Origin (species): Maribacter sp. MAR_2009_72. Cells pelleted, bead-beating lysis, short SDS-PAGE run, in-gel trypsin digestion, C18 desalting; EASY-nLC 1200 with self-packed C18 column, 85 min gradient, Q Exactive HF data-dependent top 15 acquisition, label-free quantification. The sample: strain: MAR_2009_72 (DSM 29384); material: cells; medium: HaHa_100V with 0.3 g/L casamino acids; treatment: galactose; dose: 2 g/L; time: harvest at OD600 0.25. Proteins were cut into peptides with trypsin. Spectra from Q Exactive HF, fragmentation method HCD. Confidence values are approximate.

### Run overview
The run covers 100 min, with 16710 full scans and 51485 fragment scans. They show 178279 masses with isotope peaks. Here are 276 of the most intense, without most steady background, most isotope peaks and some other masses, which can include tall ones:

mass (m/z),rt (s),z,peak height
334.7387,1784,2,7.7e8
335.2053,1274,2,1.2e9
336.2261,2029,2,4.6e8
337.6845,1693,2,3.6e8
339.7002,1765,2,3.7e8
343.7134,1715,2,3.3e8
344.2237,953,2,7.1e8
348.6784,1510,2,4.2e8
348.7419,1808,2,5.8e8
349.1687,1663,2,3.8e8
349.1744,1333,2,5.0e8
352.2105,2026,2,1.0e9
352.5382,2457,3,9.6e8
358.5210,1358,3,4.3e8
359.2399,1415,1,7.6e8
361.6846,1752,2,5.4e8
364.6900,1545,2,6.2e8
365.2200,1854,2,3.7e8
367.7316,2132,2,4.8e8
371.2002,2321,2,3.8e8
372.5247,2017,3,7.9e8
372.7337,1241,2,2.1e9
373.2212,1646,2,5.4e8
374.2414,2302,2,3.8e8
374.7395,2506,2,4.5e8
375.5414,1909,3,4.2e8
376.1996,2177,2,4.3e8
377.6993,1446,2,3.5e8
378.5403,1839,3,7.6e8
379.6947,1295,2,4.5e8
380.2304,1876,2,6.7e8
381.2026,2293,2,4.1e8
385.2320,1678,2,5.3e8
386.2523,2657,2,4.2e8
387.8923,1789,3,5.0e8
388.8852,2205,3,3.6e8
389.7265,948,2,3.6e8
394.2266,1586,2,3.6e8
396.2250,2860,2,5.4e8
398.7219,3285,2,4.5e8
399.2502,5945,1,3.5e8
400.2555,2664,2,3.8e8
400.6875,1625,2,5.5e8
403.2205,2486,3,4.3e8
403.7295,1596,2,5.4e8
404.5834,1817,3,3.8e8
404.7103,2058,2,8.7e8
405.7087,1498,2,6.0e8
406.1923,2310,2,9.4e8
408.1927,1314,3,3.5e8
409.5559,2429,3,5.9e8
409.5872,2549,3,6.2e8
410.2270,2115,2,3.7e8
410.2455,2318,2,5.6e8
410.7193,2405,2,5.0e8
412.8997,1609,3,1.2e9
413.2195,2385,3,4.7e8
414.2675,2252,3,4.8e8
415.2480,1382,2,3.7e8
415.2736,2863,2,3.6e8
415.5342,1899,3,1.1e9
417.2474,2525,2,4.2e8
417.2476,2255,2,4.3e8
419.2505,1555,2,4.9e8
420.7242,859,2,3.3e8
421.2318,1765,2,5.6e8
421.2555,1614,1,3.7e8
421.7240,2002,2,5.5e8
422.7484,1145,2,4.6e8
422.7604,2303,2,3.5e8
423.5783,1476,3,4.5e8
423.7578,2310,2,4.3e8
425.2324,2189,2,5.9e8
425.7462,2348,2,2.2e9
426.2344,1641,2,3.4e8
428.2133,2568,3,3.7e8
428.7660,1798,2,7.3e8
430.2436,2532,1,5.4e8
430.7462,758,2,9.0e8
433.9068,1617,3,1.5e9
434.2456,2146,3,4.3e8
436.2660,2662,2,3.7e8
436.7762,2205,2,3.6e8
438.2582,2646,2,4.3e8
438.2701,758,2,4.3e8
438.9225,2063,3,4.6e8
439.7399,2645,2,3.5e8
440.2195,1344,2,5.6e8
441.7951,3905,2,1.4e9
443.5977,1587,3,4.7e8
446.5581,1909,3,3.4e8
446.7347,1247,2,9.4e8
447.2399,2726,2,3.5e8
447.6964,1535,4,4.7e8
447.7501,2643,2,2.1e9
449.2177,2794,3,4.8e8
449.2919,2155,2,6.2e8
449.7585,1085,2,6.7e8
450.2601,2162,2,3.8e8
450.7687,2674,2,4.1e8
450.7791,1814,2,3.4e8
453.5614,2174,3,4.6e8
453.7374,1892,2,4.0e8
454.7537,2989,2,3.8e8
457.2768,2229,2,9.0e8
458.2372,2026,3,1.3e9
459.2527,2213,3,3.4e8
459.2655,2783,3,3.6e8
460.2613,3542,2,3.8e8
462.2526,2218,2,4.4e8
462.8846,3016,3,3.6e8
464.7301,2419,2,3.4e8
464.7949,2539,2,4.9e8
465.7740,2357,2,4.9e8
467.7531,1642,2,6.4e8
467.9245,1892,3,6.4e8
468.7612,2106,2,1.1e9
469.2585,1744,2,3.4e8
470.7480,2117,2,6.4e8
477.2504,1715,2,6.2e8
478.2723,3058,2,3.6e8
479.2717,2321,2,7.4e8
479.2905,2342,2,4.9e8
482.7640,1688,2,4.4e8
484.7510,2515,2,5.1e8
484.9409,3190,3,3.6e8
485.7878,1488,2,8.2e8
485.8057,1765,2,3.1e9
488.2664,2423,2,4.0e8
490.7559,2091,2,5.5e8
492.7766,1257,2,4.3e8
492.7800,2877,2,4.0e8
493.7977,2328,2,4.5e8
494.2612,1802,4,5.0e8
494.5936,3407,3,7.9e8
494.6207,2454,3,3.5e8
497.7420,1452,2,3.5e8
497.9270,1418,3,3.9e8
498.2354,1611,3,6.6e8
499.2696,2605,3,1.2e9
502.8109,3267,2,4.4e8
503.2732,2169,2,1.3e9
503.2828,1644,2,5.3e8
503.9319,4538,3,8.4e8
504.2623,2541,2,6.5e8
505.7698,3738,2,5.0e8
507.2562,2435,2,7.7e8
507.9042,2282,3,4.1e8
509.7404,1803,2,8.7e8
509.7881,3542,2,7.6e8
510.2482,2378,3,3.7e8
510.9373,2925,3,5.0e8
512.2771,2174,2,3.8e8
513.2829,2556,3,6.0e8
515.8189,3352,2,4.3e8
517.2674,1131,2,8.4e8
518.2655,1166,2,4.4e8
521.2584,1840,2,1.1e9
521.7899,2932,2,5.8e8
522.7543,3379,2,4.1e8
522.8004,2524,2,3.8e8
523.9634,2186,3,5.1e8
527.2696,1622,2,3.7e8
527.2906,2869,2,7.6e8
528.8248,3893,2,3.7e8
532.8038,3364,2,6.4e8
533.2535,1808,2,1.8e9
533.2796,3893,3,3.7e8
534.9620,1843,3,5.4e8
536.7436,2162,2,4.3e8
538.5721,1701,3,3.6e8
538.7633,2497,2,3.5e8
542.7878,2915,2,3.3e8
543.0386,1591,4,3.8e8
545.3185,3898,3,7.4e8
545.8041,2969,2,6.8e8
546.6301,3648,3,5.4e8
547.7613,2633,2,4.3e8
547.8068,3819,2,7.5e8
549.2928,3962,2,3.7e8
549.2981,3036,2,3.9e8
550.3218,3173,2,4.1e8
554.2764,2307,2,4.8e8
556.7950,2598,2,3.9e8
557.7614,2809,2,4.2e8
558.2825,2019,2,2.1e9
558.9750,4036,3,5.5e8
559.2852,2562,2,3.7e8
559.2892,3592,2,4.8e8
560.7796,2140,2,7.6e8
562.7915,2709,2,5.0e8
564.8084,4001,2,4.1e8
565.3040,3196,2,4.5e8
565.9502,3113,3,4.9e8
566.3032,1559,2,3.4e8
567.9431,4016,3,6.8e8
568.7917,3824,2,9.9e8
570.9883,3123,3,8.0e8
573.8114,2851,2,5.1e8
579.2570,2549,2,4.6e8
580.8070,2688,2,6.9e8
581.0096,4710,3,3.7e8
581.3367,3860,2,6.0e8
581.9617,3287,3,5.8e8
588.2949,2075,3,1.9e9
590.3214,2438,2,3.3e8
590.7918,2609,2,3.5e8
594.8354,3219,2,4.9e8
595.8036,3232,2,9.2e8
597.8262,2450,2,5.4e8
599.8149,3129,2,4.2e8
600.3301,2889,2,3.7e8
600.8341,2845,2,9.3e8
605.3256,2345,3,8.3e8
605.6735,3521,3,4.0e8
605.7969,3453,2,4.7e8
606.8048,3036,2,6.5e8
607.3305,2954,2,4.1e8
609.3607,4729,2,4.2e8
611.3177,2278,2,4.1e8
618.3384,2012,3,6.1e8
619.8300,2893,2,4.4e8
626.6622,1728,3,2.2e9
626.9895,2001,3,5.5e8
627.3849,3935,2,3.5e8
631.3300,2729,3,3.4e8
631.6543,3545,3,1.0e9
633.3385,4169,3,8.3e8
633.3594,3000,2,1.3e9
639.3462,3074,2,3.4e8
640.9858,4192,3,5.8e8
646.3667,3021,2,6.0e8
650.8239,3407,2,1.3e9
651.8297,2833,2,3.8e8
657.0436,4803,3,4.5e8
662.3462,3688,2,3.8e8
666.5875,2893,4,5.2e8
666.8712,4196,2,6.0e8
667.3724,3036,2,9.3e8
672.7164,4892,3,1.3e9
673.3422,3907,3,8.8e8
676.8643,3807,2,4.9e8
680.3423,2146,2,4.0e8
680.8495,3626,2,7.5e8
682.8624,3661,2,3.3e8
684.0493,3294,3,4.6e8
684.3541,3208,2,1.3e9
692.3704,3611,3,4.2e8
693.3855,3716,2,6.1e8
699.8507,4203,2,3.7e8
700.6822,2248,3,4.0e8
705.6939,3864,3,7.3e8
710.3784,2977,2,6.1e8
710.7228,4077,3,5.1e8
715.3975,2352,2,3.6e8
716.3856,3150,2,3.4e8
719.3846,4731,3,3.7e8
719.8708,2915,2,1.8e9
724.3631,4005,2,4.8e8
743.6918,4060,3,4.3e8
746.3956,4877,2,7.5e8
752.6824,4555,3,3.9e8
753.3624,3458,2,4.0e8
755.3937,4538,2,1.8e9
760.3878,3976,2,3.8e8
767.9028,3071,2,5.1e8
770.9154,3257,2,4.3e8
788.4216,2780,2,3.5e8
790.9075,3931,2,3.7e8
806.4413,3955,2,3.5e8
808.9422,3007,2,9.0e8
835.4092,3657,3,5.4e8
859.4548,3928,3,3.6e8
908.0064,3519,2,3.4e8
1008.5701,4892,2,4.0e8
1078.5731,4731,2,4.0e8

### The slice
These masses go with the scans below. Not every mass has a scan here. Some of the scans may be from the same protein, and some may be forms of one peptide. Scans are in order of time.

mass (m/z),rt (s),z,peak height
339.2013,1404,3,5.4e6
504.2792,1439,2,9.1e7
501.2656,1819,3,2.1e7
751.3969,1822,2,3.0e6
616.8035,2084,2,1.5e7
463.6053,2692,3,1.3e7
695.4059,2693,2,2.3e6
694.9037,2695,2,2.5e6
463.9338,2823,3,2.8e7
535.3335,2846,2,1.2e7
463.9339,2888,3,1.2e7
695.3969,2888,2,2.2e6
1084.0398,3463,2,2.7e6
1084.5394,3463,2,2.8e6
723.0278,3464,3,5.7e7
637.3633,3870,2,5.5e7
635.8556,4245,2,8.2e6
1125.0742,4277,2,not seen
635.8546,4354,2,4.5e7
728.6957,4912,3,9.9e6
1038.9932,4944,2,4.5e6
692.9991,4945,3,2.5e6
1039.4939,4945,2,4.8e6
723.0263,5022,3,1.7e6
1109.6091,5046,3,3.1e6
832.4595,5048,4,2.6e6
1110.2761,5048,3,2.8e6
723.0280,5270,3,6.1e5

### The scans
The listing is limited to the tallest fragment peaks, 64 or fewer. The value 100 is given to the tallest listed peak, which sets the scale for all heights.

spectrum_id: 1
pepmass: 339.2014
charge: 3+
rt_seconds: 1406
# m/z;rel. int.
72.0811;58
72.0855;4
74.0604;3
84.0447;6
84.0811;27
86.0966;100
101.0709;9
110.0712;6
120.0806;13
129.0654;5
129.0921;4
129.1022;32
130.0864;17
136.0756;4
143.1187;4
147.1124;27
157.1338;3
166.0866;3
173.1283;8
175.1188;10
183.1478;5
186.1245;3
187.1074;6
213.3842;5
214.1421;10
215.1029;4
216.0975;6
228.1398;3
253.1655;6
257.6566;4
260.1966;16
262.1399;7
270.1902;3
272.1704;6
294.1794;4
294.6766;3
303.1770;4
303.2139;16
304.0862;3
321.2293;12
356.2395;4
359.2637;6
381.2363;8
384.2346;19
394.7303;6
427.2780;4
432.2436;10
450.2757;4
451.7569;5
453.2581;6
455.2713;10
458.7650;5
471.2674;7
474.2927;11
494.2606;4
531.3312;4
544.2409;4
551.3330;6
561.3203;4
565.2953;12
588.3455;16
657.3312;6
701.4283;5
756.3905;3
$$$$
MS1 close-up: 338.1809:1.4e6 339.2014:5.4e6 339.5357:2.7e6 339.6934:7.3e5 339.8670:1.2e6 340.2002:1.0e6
ID: IRNASDVLK
How sure: 99%
Annotation: y1 (147.1124), y1 2+ (74.0604), y2 (260.1966), y3 (359.2637), y4 (474.2927), y5 (561.3203), y8 2+ (451.7569), b2 (270.1902), b3 (384.2346), b4 (455.2713), b4 2+ (228.1398), b6 (657.3312), b7 (756.3905), y1-H2O (129.1022), y1-NH3 (130.0864), b2-NH3 (253.1655), a3 (356.2395), a4 (427.2780), int. DV-CO (187.1074), int. DV (215.1029), Imm-V (72.0811), Imm-K-NH3 (84.0811), Imm-L/I (86.0966)

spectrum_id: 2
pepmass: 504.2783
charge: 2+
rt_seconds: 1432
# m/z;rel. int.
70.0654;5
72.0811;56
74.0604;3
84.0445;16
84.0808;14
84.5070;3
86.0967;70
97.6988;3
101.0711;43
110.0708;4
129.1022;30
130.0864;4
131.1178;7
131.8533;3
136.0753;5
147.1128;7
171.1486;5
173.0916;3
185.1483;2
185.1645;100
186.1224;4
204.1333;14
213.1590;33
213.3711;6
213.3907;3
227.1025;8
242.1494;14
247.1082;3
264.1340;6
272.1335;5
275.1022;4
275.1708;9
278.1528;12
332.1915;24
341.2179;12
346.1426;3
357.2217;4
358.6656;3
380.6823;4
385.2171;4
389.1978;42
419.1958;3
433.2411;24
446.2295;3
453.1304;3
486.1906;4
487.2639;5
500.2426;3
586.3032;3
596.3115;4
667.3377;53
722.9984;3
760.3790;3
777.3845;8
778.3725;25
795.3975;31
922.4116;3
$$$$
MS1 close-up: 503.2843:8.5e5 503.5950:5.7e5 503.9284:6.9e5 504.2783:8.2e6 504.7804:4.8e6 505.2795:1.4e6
ID: VLQYATGAGK
How sure: 99%
Annotation: y1 (147.1128), y2 (204.1333), y3 (275.1708), y4 (332.1915), y5 (433.2411), y7 (667.3377), y8 (795.3975), b2 (213.1590), b3 (341.2179), y1-H2O (129.1022), y1-NH3 (130.0864), y2-H2O (186.1224), y8-H2O (777.3845), y8-NH3 (778.3725), y8-H2O 2+ (389.1978), y9-NH3 2+ (446.2295), a2 (185.1645), int. AT (173.0916), int. LQ (242.1494), Imm-V (72.0811), Imm-T (74.0604), Imm-Q-NH3 (84.0445), Imm-K-NH3 (84.0808), Imm-L/I (86.0967), Imm-Q (101.0711), Imm-Y (136.0753)

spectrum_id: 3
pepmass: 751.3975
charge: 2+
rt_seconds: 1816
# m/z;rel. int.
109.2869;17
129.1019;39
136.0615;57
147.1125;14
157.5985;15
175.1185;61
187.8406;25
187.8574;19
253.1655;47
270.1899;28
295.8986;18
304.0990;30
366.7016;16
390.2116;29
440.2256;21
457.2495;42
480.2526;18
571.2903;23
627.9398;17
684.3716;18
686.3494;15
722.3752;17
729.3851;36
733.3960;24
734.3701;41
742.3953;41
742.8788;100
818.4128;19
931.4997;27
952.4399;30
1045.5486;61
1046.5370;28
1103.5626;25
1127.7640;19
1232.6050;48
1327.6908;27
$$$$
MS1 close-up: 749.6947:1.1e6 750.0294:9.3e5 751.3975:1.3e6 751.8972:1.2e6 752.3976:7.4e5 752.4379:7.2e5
ID: IRETGNFINPANR
How sure: 99%
Annotation: y1 (175.1185), y4 (457.2495), y5 (571.2903), y6 (684.3716), y10 (1103.5626), y11 (1232.6050), b2 (270.1899), b7 (818.4128), b8 (931.4997), b9 (1045.5486), b12 (1327.6908), y4-NH3 (440.2256), y12-NH3 2+ (686.3494), b2-NH3 (253.1655), prec-H2O 2+ (742.3953), prec-NH3 2+ (742.8788)

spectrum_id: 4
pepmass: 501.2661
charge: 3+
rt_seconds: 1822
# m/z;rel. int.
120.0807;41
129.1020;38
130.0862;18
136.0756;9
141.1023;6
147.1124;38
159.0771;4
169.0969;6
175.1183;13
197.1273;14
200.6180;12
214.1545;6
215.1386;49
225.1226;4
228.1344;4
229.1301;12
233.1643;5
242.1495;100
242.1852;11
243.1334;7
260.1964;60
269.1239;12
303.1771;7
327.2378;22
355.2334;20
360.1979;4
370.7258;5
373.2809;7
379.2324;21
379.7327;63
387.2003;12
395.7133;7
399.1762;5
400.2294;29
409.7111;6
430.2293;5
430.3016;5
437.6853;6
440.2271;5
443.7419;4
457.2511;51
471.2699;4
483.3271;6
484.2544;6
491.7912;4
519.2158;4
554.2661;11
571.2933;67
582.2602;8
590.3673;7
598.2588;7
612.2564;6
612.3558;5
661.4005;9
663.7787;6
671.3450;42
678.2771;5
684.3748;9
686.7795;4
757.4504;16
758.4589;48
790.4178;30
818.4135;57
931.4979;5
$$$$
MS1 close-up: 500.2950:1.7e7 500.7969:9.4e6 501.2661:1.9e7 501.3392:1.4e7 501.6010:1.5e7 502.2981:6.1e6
The same neutral mass as scan 3, at another charge and at about the same time. The peaks in common include scan 3's b7, b8, y1, y4, y5 and y6.
ID: IRETGNFINPANR
How sure: 99%
Annotation: y1 (175.1183), y3 (360.1979), y4 (457.2511), y4 2+ (229.1301), y5 (571.2933), y6 (684.3748), b6 (671.3450), b7 (818.4135), b7 2+ (409.7111), b8 (931.4979), y4-NH3 (440.2271), y5-NH3 (554.2661), a7 (790.4178), int. RET (387.2003), Imm-F (120.0807)

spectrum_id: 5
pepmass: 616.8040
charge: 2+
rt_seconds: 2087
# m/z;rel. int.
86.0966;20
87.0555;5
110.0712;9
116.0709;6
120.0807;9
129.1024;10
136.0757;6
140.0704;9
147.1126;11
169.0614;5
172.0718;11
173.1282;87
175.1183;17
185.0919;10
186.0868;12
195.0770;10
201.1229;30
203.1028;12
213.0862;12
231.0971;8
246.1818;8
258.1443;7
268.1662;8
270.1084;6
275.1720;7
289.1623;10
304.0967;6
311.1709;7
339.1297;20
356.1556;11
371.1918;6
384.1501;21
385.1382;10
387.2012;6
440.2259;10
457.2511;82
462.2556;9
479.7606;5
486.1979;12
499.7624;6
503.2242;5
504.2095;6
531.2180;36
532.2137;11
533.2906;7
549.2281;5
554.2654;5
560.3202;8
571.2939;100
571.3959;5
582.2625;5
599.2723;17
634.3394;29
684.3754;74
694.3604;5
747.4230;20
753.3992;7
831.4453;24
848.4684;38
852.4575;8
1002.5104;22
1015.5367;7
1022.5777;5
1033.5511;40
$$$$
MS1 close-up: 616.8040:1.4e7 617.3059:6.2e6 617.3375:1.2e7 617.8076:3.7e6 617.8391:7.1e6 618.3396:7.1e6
Relative to scan 4, this peptide measures about 269.18 Da lighter. The peaks in common include that scan's y1, y4, y5 and y6. Moved by the same mass: that scan's b7 to 549.2281 (b5 here).
ID: ETGNFINPANR
How sure: 99%
Annotation: y1 (175.1183), y2 (289.1623), y4 (457.2511), y5 (571.2939), y6 (684.3754), y7 (831.4453), y9 (1002.5104), b2 (231.0971), b5 (549.2281), y4-NH3 (440.2259), y5-NH3 (554.2654), b2-H2O (213.0862), b3-H2O (270.1084), b4-H2O (384.1501), b4-NH3 (385.1382), b5-H2O (531.2180), a2 (203.1028), int. GN (172.0718), int. AN (186.0868), Imm-L/I (86.0966), Imm-N (87.0555), Imm-F (120.0807)
Apparently also in the isolation window: SLGQTLTASEVK, 2+, precursor 617.34. Ions: y1 (147.1126), b2 (201.1229), y2 (246.1818), b3 (258.1443), y4 (462.2556), y5 (533.2906), y6 (634.3394), y7 (747.4230), y8 (848.4684), y10 (1033.5511)

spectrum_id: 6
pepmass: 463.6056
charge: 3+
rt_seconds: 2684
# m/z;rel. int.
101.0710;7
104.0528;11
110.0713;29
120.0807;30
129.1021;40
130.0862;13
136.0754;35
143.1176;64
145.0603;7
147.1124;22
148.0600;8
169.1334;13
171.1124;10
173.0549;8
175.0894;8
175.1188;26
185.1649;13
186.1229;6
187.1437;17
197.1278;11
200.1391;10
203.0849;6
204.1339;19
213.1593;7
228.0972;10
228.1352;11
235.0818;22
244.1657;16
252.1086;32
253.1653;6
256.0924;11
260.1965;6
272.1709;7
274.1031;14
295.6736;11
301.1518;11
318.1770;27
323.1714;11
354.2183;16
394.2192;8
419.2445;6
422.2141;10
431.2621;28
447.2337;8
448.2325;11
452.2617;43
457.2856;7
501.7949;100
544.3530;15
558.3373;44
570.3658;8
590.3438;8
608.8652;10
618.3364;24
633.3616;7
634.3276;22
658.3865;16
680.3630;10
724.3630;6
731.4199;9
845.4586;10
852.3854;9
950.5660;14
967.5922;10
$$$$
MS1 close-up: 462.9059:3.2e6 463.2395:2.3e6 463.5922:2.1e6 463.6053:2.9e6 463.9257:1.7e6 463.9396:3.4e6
ID: GINHPVLNLLNGK
How sure: 99%
Annotation: y1 (147.1124), y2 (204.1339), y3 (318.1770), y4 (431.2621), y6 (658.3865), y9 (967.5922), b2 (171.1124), b4 (422.2141), b6 (618.3364), b7 (731.4199), b8 (845.4586), y1-H2O (129.1021), y1-NH3 (130.0862), y2-H2O (186.1229), y3-NH3 (301.1518), y9-NH3 (950.5660), a2 (143.1176), a4 (394.2192), a6 (590.3438), int. NHPV (448.2325), Imm-H (110.0713)

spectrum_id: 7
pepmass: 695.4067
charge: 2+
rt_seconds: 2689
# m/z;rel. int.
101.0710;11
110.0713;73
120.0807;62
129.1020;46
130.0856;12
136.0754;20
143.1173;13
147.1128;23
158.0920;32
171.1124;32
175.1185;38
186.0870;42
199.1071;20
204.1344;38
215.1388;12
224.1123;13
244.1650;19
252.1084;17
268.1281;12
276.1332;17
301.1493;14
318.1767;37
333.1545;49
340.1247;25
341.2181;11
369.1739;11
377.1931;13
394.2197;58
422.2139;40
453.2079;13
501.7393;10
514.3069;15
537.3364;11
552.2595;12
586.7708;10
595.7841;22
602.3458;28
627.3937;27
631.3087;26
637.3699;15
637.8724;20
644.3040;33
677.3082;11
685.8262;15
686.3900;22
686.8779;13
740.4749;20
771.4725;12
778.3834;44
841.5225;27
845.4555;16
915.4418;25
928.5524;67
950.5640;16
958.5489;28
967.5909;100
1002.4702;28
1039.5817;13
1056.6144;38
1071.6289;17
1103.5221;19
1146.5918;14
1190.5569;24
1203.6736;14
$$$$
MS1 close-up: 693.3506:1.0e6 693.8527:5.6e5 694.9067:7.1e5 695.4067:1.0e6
ID: GINHPVLNLLNGK as its M+1 isotope
How sure: 99%
Annotation: y1 (147.1128), y2 (204.1344), y3 (318.1767), y7 (771.4725), y9 (967.5909), b2 (171.1124), b4 (422.2139), b8 (845.4555), b9 (958.5489), b10 (1071.6289), y1-H2O (129.1020), y1-NH3 (130.0856), y3-NH3 (301.1493), y9-NH3 (950.5640), b3-NH3 (268.1281), a2 (143.1173), a4 (394.2197), prec-NH3 2+ (686.3900), int. LNL (341.2181), int. PVLNL (537.3364), Imm-H (110.0713)

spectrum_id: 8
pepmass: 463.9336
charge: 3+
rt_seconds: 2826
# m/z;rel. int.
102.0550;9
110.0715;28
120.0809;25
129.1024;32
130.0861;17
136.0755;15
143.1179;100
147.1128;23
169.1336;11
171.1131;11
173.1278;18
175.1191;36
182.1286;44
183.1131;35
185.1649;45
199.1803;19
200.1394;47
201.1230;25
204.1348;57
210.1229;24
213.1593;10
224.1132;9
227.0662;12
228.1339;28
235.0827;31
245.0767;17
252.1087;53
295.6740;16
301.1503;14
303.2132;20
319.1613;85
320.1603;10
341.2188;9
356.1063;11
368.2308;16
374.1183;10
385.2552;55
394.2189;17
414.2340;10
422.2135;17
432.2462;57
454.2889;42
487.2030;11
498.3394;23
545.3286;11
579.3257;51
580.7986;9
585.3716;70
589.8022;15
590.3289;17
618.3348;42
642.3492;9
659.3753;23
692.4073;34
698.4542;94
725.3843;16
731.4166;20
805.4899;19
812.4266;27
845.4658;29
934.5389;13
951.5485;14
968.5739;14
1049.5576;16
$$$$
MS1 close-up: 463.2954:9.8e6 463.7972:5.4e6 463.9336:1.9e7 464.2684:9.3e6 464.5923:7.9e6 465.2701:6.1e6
Relative to scan 6, this peptide measures about 0.98 Da heavier. Recurring here: scan 6's b2, b4, b6, b7, b8, y1 and y2. Shifted by that mass: scan 6's y3 to 319.1613, y4 to 432.2462, y6 to 659.3753, y9 to 968.5739.
ID: GINHPVLNLLN(+0.98)GK
How sure: 99%
Annotation: y1 (147.1128), y2 (204.1348), y3 (319.1613), y4 (432.2462), y5 (545.3286), y6 (659.3753), y9 (968.5739), b2 (171.1131), b4 (422.2135), b6 (618.3348), b7 (731.4166), b8 (845.4658), y1-H2O (129.1024), y1-NH3 (130.0861), y3-H2O (301.1503), y6-NH3 (642.3492), y9-NH3 (951.5485), b8-H2O 2+ (414.2340), a2 (143.1179), a4 (394.2189), int. LNL (341.2188), Imm-H (110.0715)

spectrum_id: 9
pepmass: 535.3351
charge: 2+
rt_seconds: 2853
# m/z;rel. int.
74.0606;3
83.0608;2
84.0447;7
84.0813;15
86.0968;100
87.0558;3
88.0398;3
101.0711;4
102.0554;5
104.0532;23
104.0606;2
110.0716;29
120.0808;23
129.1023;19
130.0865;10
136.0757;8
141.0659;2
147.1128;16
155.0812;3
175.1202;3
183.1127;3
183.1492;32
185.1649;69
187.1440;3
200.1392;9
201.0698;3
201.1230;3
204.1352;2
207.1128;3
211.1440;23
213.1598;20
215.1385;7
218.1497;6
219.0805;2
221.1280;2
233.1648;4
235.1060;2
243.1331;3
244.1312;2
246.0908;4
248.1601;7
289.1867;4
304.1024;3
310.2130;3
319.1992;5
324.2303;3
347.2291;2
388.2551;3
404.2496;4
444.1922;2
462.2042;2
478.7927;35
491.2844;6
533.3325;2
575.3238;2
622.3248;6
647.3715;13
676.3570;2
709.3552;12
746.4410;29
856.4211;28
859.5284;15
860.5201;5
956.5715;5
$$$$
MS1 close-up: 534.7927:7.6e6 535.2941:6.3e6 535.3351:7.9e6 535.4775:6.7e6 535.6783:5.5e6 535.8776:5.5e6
ID: LPLVNTLTAK
How sure: 99%
Annotation: y1 (147.1128), y2 (218.1497), y3 (319.1992), y5 (533.3325), y6 (647.3715), y7 (746.4410), y8 (859.5284), y9 (956.5715), y9 2+ (478.7927), b2 (211.1440), b3 (324.2303), y1-H2O (129.1023), y1-NH3 (130.0865), y2-H2O (200.1392), y2-NH3 (201.1230), a2 (183.1492), int. TL-CO (187.1440), int. TL (215.1385), int. PLV (310.2130), Imm-T (74.0606), Imm-K-NH3 (84.0813), Imm-L/I (86.0968), Imm-N (87.0558)
Apparently also in the isolation window: VIFSMSGVTK, 2+, precursor 534.79. Ions: b2 (213.1598), y2 (248.1601), y3 (347.2291), y4 (404.2496), y5 (491.2844), y6 (622.3248), y7 (709.3552), y8 (856.4211)

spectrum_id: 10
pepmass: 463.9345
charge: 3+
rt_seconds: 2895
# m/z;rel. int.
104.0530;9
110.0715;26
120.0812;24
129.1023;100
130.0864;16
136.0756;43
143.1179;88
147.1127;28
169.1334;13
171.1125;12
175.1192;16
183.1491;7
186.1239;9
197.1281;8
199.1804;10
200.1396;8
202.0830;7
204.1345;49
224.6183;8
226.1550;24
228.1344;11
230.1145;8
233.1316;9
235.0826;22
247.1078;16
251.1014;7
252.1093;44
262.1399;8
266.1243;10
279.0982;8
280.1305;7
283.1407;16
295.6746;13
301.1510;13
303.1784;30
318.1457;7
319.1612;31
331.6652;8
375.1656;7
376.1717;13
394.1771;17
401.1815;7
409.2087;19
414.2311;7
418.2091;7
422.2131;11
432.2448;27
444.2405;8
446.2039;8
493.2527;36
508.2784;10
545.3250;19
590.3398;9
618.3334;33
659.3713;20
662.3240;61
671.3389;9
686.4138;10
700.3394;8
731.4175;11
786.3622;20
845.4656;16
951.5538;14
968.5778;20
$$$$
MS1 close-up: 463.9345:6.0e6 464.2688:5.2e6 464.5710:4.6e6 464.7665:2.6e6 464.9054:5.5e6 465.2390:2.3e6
Same precursor as scan 8. Shared peaks include scan 8's b8, y1, y2, y3, y4, y5, y6 and y9.
ID: GINHPVLNLLN(+0.98)GK
How sure: 99%
Annotation: y1 (147.1127), y2 (204.1345), y3 (319.1612), y4 (432.2448), y5 (545.3250), y6 (659.3713), y9 (968.5778), b2 (171.1125), b4 (422.2131), b6 (618.3334), b7 (731.4175), b8 (845.4656), y1-H2O (129.1023), y1-NH3 (130.0864), y2-H2O (186.1239), y3-H2O (301.1510), y9-NH3 (951.5538), b8-H2O 2+ (414.2311), a2 (143.1179), a6 (590.3398), Imm-H (110.0715)

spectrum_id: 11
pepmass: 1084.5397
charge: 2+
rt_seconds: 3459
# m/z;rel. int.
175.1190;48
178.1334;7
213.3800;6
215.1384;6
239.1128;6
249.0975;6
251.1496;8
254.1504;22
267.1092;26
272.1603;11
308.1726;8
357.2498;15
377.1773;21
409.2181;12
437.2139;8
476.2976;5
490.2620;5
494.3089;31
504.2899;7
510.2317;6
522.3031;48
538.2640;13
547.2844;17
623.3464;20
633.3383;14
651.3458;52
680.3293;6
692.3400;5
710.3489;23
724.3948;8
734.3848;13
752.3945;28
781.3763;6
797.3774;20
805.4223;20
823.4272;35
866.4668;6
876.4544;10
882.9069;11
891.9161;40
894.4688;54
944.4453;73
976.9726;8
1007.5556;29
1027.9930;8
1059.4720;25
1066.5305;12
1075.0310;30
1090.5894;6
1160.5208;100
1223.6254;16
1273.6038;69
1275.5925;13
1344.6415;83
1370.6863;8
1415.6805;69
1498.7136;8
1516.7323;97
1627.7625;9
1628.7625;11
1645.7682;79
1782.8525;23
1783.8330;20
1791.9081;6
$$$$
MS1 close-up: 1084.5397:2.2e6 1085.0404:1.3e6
ID: LTGLHETAAITDFSYGISDR as its M+1 isotope
How sure: 99%
Annotation: y1 (175.1190), y3 (377.1773), y4 (490.2620), y5 (547.2844), y6 (710.3489), y7 (797.3774), y8 (944.4453), y9 (1059.4720), y10 (1160.5208), y11 (1273.6038), y12 (1344.6415), y13 (1415.6805), y14 (1516.7323), y15 (1645.7682), y16 2+ (891.9161), y18 2+ (976.9726), b2 (215.1384), b3 (272.1603), b5 (522.3031), b6 (651.3458), b7 (752.3945), b8 (823.4272), b9 (894.4688), b10 (1007.5556), b12 (1223.6254), b13 (1370.6863), y6-H2O (692.3400), y14-H2O (1498.7136), y15-H2O (1627.7625), y16-H2O 2+ (882.9069), b3-H2O (254.1504), b5-H2O (504.2899), b6-H2O (633.3383), b7-H2O (734.3848), b8-H2O (805.4223), b9-H2O (876.4544), b11-H2O (1090.5894), a5 (494.3089), a6 (623.3464), a7 (724.3948), a9 (866.4668), prec-H2O 2+ (1075.0310), int. HE-CO (239.1128), int. HE-H2O (249.0975), int. LH (251.1496), int. HE (267.1092), int. GLH (308.1726), int. TGLH (409.2181), int. GLHE (437.2139), y15-H2O M+1 (1628.7625)

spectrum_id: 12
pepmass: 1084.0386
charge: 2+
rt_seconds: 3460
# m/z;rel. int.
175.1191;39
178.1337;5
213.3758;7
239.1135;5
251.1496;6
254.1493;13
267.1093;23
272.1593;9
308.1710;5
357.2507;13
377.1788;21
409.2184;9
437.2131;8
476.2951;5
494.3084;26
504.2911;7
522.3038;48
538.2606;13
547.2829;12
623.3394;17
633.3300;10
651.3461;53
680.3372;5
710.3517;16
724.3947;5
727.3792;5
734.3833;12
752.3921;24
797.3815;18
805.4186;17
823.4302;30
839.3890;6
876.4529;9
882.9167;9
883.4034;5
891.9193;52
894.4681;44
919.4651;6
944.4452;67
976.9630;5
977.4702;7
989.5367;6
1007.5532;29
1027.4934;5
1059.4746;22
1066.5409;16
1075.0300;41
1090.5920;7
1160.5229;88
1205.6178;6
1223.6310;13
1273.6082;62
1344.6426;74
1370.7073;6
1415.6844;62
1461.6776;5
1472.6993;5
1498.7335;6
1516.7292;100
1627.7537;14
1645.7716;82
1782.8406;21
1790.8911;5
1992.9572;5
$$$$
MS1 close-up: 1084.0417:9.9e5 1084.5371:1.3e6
ID: LTGLHETAAITDFSYGISDR
How sure: 99%
Annotation: y1 (175.1191), y3 (377.1788), y5 (547.2829), y6 (710.3517), y7 (797.3815), y8 (944.4452), y9 (1059.4746), y10 (1160.5229), y11 (1273.6082), y12 (1344.6426), y13 (1415.6844), y14 (1516.7292), y15 (1645.7716), y16 (1782.8406), y16 2+ (891.9193), y18 2+ (976.9630), y19 2+ (1027.4934), b3 (272.1593), b5 (522.3038), b6 (651.3461), b7 (752.3921), b8 (823.4302), b9 (894.4681), b10 (1007.5532), b12 (1223.6310), b13 (1370.7073), b17 (1790.8911), b19 (1992.9572), y15-H2O (1627.7537), y16-H2O 2+ (882.9167), y16-NH3 2+ (883.4034), b3-H2O (254.1493), b5-H2O (504.2911), b6-H2O (633.3300), b7-H2O (734.3833), b8-H2O (805.4186), b9-H2O (876.4529), b10-H2O (989.5367), b11-H2O (1090.5920), b12-H2O (1205.6178), a5 (494.3084), a7 (724.3947), prec-H2O 2+ (1075.0300), int. HE-CO (239.1135), int. LH (251.1496), int. HE (267.1093), int. GLH (308.1710), int. TGLH (409.2184), int. GLHE (437.2131), y18 2+ M+1 (977.4702)

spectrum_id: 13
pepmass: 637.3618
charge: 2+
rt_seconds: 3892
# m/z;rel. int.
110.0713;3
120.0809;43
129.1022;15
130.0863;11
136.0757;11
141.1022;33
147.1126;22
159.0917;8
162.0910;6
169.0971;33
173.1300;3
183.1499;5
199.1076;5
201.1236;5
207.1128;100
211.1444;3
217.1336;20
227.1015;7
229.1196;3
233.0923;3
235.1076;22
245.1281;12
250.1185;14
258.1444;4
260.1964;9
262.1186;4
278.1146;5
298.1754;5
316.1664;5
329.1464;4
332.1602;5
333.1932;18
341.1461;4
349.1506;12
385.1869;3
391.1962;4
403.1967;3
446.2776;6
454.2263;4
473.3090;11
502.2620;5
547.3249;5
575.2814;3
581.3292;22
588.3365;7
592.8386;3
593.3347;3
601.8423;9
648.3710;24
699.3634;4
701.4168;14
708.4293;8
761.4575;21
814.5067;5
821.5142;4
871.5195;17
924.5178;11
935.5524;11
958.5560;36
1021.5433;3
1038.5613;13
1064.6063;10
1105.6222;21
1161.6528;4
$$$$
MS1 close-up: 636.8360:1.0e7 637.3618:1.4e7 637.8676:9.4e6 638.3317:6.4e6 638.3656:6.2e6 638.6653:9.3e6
ID: APFSGIIDNVIK
How sure: 99%
Annotation: y1 (147.1126), y2 (260.1964), y4 (473.3090), y5 (588.3365), y6 (701.4168), y7 (814.5067), y8 (871.5195), y9 (958.5560), y10 (1105.6222), y11 2+ (601.8423), b2 (169.0971), b3 (316.1664), b4 (403.1967), y1-H2O (129.1022), y1-NH3 (130.0863), y11-H2O 2+ (592.8386), y11-NH3 2+ (593.3347), b4-H2O (385.1869), a2 (141.1022), int. SGI (258.1444), int. DNV (329.1464), int. PFS (332.1602), int. PFSGI (502.2620), Imm-F (120.0809)
Apparently also in the isolation window: SFNYITTLWK, 2+, precursor 636.84. Ions: b2 (235.1076), y2 (333.1932), b3 (349.1506), y3 (446.2776), y4 (547.3249), y5 (648.3710), y6 (761.4575), y7 (924.5178), y8 (1038.5613)

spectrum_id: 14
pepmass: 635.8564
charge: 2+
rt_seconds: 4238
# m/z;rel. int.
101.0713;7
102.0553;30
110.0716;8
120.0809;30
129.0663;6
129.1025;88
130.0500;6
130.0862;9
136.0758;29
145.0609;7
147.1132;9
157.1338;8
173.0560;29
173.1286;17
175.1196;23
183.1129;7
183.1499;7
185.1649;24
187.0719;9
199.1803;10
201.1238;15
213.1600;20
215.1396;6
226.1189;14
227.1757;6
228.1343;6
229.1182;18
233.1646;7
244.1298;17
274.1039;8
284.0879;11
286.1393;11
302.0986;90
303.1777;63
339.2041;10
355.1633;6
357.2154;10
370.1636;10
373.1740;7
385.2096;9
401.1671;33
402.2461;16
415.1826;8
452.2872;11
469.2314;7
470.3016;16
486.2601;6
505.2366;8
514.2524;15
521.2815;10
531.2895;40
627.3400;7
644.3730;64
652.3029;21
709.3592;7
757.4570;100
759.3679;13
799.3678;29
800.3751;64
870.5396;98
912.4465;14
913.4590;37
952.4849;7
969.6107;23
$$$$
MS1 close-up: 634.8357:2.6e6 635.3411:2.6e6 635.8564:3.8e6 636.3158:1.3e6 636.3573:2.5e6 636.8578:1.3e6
ID: EGDVILAVNGKR
How sure: 70%
Annotation: y1 (175.1196), y6 (644.3730), y7 (757.4570), y8 (870.5396), y9 (969.6107), b2 (187.0719), b3 (302.0986), b4 (401.1671), b5 (514.2524), b6 (627.3400), b3-H2O (284.0879), a1 (102.0553), a3 (274.1039), a4 (373.1740), a5 (486.2601), int. GDVI (385.2096)

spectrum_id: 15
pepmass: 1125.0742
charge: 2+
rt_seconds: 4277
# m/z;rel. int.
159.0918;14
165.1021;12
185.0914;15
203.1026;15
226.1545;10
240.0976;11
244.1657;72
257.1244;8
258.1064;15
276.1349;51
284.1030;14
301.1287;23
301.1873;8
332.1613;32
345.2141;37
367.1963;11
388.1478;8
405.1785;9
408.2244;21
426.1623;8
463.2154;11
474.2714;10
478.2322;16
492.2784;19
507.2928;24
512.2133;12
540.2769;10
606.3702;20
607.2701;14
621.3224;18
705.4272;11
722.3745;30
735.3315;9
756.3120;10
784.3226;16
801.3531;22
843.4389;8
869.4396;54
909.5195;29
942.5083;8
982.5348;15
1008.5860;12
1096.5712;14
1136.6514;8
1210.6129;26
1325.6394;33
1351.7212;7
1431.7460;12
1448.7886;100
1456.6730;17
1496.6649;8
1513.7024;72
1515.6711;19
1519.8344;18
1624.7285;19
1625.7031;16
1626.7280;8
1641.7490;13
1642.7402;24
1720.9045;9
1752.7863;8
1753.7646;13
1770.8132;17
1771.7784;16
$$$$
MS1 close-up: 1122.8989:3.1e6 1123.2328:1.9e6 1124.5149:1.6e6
ID: WNLDSNAPSQQVGFVVVNFK
How sure: 99%
Annotation: y3 (408.2244), y4 (507.2928), y5 (606.3702), y6 (705.4272), y8 (909.5195), y9 (1008.5860), y10 (1136.6514), y12 (1351.7212), y13 (1448.7886), y14 (1519.8344), y16 (1720.9045), b2 (301.1287), b7 (801.3531), y13-NH3 (1431.7460), b2-NH3 (284.1030), b4-NH3 (512.2133), b7-NH3 (784.3226), int. DSNA (388.1478), int. PSQQV (540.2769), Imm-W (159.0918)

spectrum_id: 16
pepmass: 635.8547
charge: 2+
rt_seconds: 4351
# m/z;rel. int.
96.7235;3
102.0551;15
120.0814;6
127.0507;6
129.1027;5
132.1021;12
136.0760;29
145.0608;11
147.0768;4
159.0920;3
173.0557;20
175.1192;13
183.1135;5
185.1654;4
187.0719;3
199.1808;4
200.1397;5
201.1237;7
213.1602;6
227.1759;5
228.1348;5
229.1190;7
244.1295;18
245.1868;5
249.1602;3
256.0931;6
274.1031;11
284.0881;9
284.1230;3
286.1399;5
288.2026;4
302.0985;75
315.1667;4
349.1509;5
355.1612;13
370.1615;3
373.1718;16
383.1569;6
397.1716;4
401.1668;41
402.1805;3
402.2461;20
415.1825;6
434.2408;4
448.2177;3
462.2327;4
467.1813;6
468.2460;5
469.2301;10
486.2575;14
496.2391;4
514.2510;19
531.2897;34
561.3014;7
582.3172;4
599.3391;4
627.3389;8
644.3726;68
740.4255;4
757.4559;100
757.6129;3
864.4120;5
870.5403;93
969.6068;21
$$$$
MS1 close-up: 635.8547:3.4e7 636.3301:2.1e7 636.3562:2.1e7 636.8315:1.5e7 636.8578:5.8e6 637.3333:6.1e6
ID: EGDVILAVNGKR
How sure: 75%
Annotation: y1 (175.1192), y6 (644.3726), y7 (757.4559), y8 (870.5403), y9 (969.6068), b2 (187.0719), b3 (302.0985), b4 (401.1668), b5 (514.2510), b6 (627.3389), b3-H2O (284.0881), b4-H2O (383.1569), b5-H2O (496.2391), a1 (102.0551), a3 (274.1031), a4 (373.1718), a5 (486.2575), a6 (599.3391), int. GD-CO (145.0608), int. GD (173.0557), int. VI-CO (185.1654), int. IL-CO (199.1808), int. VI (213.1602), int. IL (227.1759)

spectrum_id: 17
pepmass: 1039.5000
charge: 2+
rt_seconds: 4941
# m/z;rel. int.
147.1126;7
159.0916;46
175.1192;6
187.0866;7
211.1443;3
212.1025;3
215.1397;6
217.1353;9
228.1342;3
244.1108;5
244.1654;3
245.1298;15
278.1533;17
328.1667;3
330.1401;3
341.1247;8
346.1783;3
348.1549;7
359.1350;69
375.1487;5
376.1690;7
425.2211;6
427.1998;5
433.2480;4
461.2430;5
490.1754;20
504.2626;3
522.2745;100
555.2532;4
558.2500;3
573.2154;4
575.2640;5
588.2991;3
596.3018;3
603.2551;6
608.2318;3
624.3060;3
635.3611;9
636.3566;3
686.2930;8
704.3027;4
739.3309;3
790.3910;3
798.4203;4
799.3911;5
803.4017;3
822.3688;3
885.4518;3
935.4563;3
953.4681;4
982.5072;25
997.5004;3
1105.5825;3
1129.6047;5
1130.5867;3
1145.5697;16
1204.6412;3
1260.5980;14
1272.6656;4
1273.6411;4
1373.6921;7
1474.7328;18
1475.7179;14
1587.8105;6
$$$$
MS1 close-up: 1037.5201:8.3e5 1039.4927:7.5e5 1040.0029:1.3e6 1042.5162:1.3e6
ID: DGWMITLDYPSYIPFMK as its M+1 isotope
How sure: 99%
Annotation: y1 (147.1126), y2 (278.1533), y3 (425.2211), y4 (522.2745), y5 (635.3611), y6 (798.4203), y7 (885.4518), y8 (982.5072), y9 (1145.5697), y10 (1260.5980), y11 (1373.6921), y12 (1474.7328), y13 (1587.8105), b3 (359.1350), b4 (490.1754), b5 (603.2551), b6 (704.3027), y4-H2O (504.2626), b3-H2O (341.1247), b6-H2O (686.2930), a5 (575.2640), int. IP (211.1443), int. IT (215.1397), int. MI-CO (217.1353), int. MI (245.1298), int. MIT-H2O (328.1667), int. MIT (346.1783), int. YPS (348.1549), int. GWM (375.1487), int. PFM (376.1690), int. PSYI (461.2430), Imm-W (159.0916)

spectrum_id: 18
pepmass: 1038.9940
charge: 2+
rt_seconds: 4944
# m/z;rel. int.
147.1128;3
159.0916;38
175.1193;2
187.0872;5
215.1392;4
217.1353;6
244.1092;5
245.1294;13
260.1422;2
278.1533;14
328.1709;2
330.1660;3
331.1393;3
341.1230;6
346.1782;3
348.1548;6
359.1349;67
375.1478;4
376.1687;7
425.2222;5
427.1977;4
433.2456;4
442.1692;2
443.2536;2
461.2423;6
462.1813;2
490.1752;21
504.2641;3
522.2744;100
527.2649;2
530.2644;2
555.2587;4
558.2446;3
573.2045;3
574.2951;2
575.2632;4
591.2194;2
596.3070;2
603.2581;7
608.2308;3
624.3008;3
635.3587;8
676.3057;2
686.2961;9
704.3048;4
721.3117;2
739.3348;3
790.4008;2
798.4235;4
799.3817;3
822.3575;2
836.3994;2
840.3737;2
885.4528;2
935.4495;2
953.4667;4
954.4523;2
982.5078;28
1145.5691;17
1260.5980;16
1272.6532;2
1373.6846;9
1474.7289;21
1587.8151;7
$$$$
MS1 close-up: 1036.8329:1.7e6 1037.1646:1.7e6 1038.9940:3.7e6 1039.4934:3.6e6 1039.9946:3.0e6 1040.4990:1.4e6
ID: DGWMITLDYPSYIPFMK
How sure: 99%
Annotation: y1 (147.1128), y2 (278.1533), y3 (425.2222), y4 (522.2744), y5 (635.3587), y6 (798.4235), y7 (885.4528), y8 (982.5078), y9 (1145.5691), y10 (1260.5980), y11 (1373.6846), y12 (1474.7289), y13 (1587.8151), b3 (359.1349), b4 (490.1752), b5 (603.2581), b6 (704.3048), y2-H2O (260.1422), y4-H2O (504.2641), b3-H2O (341.1230), b6-H2O (686.2961), b7-H2O (799.3817), a3 (331.1393), a4 (462.1813), a5 (575.2632), int. IT (215.1392), int. MI-CO (217.1353), int. GW (244.1092), int. MI (245.1294), int. MIT-H2O (328.1709), int. TLD (330.1660), int. MIT (346.1782), int. YPS (348.1548), int. GWM (375.1478), int. PFM (376.1687), int. ITLD (443.2536), int. PSYI (461.2423), Imm-W (159.0916)

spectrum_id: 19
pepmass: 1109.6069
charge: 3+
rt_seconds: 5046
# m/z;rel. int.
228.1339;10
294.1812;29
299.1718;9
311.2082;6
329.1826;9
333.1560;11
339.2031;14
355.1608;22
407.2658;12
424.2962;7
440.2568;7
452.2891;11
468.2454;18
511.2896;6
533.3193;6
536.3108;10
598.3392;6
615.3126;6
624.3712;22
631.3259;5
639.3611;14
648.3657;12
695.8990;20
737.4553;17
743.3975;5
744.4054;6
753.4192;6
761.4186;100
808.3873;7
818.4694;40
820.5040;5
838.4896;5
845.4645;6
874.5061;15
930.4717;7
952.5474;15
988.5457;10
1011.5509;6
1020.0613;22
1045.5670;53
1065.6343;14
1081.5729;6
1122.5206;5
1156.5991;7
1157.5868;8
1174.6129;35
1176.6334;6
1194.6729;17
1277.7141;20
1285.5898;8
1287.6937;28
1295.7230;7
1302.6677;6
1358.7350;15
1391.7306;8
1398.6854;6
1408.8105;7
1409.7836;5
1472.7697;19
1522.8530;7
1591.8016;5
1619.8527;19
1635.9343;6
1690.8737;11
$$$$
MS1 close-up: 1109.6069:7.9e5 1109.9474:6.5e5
ID: IPAGITALTNLETLNLAFNALEGNLPQEIFK as its M+1 isotope
How sure: 98%
Annotation: y2 (294.1812), y3 (407.2658), y4 (536.3108), y6 (761.4186), y7 (874.5061), y8 (988.5457), y9 (1045.5670), y10 (1174.6129), y11 (1287.6937), y12 (1358.7350), y13 (1472.7697), y14 (1619.8527), y15 (1690.8737), b4 (339.2031), b5 (452.2891), b7 (624.3712), b8 (737.4553), b10 (952.5474), b11 (1065.6343), b12 (1194.6729), b13 (1295.7230), b14 (1408.8105), b15 (1522.8530), b16 (1635.9343), y10-H2O (1156.5991), y10-NH3 (1157.5868), b9-H2O (820.5040), b13-H2O (1277.7141), a4 (311.2082), int. NL (228.1339), int. NLA (299.1718), int. LTN (329.1826), int. AFN (333.1560), int. PQE (355.1608), int. LPQE (468.2454), int. PAGITA (511.2896), int. PQEIF (615.3126)

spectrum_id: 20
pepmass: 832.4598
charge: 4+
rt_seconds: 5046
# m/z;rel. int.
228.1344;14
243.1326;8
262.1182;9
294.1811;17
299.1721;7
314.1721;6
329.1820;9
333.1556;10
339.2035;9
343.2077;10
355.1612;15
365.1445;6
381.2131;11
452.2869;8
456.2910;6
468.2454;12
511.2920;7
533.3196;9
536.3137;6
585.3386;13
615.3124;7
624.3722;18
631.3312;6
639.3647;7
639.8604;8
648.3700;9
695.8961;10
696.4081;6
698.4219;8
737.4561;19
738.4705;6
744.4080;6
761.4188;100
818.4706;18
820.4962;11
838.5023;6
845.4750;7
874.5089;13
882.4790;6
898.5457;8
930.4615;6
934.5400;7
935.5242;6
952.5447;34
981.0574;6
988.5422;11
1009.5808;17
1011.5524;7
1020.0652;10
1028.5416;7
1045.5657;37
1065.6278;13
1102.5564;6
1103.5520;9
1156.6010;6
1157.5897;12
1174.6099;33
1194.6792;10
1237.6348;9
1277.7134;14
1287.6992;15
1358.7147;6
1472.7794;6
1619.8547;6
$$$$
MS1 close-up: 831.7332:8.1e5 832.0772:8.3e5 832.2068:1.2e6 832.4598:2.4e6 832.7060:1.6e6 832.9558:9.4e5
ID: IPAGITALTNLETLNLAFNALEGNLPQEIFK as its M+1 isotope
How sure: 98%
Annotation: y2 (294.1811), y4 (536.3137), y6 (761.4188), y6 2+ (381.2131), y7 (874.5089), y8 (988.5422), y9 (1045.5657), y10 (1174.6099), y11 (1287.6992), y12 (1358.7147), y13 (1472.7794), y14 (1619.8547), b4 (339.2035), b5 (452.2869), b7 (624.3722), b8 (737.4561), b9 (838.5023), b10 (952.5447), b11 (1065.6278), b12 (1194.6792), y9-NH3 (1028.5416), y10-H2O (1156.6010), y10-NH3 (1157.5897), b9-H2O (820.4962), b10-H2O (934.5400), b10-NH3 (935.5242), b13-H2O (1277.7134), int. NL (228.1344), int. LE (243.1326), int. FN (262.1182), int. NLA (299.1721), int. ALE (314.1721), int. LTN (329.1820), int. AFN (333.1556), int. PQE (355.1612), int. LPQE (468.2454), int. PQEIF (615.3124)

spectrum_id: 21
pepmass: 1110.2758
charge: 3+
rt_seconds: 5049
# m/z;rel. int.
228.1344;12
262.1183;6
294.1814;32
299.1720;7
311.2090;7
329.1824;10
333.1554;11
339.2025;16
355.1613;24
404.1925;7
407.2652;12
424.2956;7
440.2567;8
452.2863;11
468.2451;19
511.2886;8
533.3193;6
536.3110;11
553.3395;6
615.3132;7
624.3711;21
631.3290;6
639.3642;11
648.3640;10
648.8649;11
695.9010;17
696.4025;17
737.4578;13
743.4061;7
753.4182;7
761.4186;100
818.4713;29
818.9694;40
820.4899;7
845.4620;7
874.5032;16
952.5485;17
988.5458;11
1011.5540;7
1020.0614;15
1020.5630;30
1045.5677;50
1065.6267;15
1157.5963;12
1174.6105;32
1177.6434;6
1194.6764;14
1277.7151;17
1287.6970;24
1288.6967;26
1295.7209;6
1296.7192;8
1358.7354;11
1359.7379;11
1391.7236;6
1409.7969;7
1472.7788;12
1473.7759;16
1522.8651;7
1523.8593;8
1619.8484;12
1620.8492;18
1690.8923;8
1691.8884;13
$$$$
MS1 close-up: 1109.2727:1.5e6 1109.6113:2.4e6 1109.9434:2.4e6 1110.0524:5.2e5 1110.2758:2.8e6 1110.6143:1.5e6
ID: IPAGITALTNLETLNLAFNALEGNLPQEIFK as its M+3 isotope
How sure: 98%
Annotation: y2 (294.1814), y3 (407.2652), y4 (536.3110), y6 (761.4186), y7 (874.5032), y8 (988.5458), y9 (1045.5677), y10 (1174.6105), y11 (1287.6970), y12 (1358.7354), y13 (1472.7788), y14 (1619.8484), y15 (1690.8923), b4 (339.2025), b5 (452.2863), b6 (553.3395), b7 (624.3711), b8 (737.4578), b10 (952.5485), b11 (1065.6267), b12 (1194.6764), b13 (1295.7209), y6-H2O (743.4061), y10-NH3 (1157.5963), b9-H2O (820.4899), b12-NH3 (1177.6434), b13-H2O (1277.7151), a4 (311.2090), a5 (424.2956), int. NL (228.1344), int. FN (262.1183), int. NLA (299.1720), int. LTN (329.1824), int. AFN (333.1554), int. PQE (355.1613), int. AFNA (404.1925), int. LPQE (468.2451), int. PAGITA (511.2886), int. PQEIF (615.3132), y11 M+1 (1288.6967), b13 M+1 (1296.7192), y12 M+1 (1359.7379), y13 M+1 (1473.7759), y14 M+1 (1620.8492), y15 M+1 (1691.8884)

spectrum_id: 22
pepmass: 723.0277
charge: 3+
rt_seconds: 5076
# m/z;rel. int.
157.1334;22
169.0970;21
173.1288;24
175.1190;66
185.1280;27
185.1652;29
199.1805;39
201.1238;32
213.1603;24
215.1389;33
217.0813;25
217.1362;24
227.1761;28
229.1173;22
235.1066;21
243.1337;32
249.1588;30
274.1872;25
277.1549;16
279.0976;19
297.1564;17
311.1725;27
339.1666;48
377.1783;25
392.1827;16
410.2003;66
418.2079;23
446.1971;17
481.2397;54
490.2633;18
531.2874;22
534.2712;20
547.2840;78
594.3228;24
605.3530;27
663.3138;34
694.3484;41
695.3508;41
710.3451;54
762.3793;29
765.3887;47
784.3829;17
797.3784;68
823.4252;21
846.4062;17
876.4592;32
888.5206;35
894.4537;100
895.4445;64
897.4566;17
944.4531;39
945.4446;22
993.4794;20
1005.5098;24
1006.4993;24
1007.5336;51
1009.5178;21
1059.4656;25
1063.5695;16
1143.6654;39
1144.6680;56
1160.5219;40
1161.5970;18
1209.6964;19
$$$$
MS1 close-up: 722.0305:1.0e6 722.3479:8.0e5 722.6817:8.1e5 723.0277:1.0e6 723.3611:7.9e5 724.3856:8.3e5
The same neutral mass as scan 12, in a different charge state, but 27 min later. Shared peaks include scan 12's y1, y3, y5, y6, y7, y8, y9 and y10.
ID: LTGLHETAAITDFSYGISDR
How sure: 99%
Annotation: y1 (175.1190), y3 (377.1783), y4 (490.2633), y5 (547.2840), y6 (710.3451), y7 (797.3784), y8 (944.4531), y9 (1059.4656), y10 (1160.5219), b2 (215.1389), b8 (823.4252), b9-H2O (876.4592), int. LHET (481.2397)

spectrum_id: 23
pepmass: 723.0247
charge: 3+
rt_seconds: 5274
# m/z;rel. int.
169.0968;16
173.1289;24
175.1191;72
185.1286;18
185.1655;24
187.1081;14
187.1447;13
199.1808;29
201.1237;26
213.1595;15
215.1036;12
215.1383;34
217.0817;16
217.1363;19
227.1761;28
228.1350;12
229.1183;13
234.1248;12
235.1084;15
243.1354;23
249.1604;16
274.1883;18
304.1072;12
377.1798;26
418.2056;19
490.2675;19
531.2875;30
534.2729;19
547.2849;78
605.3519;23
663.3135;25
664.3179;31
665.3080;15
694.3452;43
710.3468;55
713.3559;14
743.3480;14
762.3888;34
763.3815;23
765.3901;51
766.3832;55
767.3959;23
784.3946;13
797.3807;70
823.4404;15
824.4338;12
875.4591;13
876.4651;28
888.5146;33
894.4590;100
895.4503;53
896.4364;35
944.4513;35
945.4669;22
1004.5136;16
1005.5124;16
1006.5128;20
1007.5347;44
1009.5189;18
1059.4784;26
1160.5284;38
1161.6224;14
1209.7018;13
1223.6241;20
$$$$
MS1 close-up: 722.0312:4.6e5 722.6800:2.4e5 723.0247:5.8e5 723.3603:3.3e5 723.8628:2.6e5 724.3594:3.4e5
The same precursor as scan 22, but 3 min later. Shared peaks include that scan's y3, y4, y5, y6, y7, y8, y9 and y10.
ID: LTGLHETAAITDFSYGISDR
How sure: 99%
Annotation: y1 (175.1191), y3 (377.1798), y4 (490.2675), y5 (547.2849), y6 (710.3468), y7 (797.3807), y8 (944.4513), y9 (1059.4784), y10 (1160.5284), b2 (215.1383), b8 (823.4404), b9 (894.4590), b12 (1223.6241), y12-NH3 2+ (664.3179), b9-H2O (876.4651), a2 (187.1447), int. IS-CO (173.1289), int. AI (185.1286), int. IS (201.1237), int. TD (217.0817), int. FS (235.1084)

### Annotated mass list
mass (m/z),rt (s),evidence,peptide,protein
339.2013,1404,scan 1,IRNASDVLK,-
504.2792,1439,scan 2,VLQYATGAGK,-
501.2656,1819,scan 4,IRETGNFINPANR,Efflux transporter periplasmic adaptor subunit (A0A223V440)
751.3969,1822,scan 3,IRETGNFINPANR,Efflux transporter periplasmic adaptor subunit (A0A223V440)
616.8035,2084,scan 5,ETGNFINPANR,Efflux transporter periplasmic adaptor subunit (A0A223V440)
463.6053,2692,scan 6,GINHPVLNLLNGK,-
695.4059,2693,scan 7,GINHPVLNLLNGK as its M+1 isotope,-
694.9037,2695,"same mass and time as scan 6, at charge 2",GINHPVLNLLNGK,-
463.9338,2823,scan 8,GINHPVLNLLN(+0.98)GK,-
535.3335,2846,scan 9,LPLVNTLTAK,a variant or close relative of Efflux transporter periplasmic adaptor subunit (A0A223V440)
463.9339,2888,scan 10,GINHPVLNLLN(+0.98)GK,-
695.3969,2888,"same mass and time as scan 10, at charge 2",GINHPVLNLLN(+0.98)GK,-
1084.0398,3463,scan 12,LTGLHETAAITDFSYGISDR,-
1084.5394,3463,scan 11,LTGLHETAAITDFSYGISDR as its M+1 isotope,-
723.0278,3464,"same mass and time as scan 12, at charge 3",LTGLHETAAITDFSYGISDR,-
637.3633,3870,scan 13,APFSGIIDNVIK,Efflux transporter periplasmic adaptor subunit (A0A223V440)
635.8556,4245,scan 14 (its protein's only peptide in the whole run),EGDVILAVNGKR (uncertain),"Aspartyl protease (A0ABY0U206), if the peptide is right (rests on one peptide)"
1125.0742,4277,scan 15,WNLDSNAPSQQVGFVVVNFK,-
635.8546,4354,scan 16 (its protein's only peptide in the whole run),EGDVILAVNGKR (uncertain),"Aspartyl protease (A0ABY0U206), if the peptide is right (rests on one peptide)"
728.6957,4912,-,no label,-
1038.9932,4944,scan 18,DGWMITLDYPSYIPFMK,-
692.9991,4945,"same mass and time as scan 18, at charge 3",DGWMITLDYPSYIPFMK,-
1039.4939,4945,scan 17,DGWMITLDYPSYIPFMK as its M+1 isotope,-
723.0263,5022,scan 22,LTGLHETAAITDFSYGISDR,-
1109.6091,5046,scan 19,IPAGITALTNLETLNLAFNALEGNLPQEIFK as its M+1 isotope,-
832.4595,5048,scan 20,IPAGITALTNLETLNLAFNALEGNLPQEIFK as its M+1 isotope,-
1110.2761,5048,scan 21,IPAGITALTNLETLNLAFNALEGNLPQEIFK as its M+3 isotope,-
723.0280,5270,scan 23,LTGLHETAAITDFSYGISDR,-

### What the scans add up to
- Scans 3, 4, 5, 9 and 13: 4 peptides of Efflux transporter periplasmic adaptor subunit (CJ263_07045, A0A223V440, Maribacter cobaltidurans) or of its close relatives.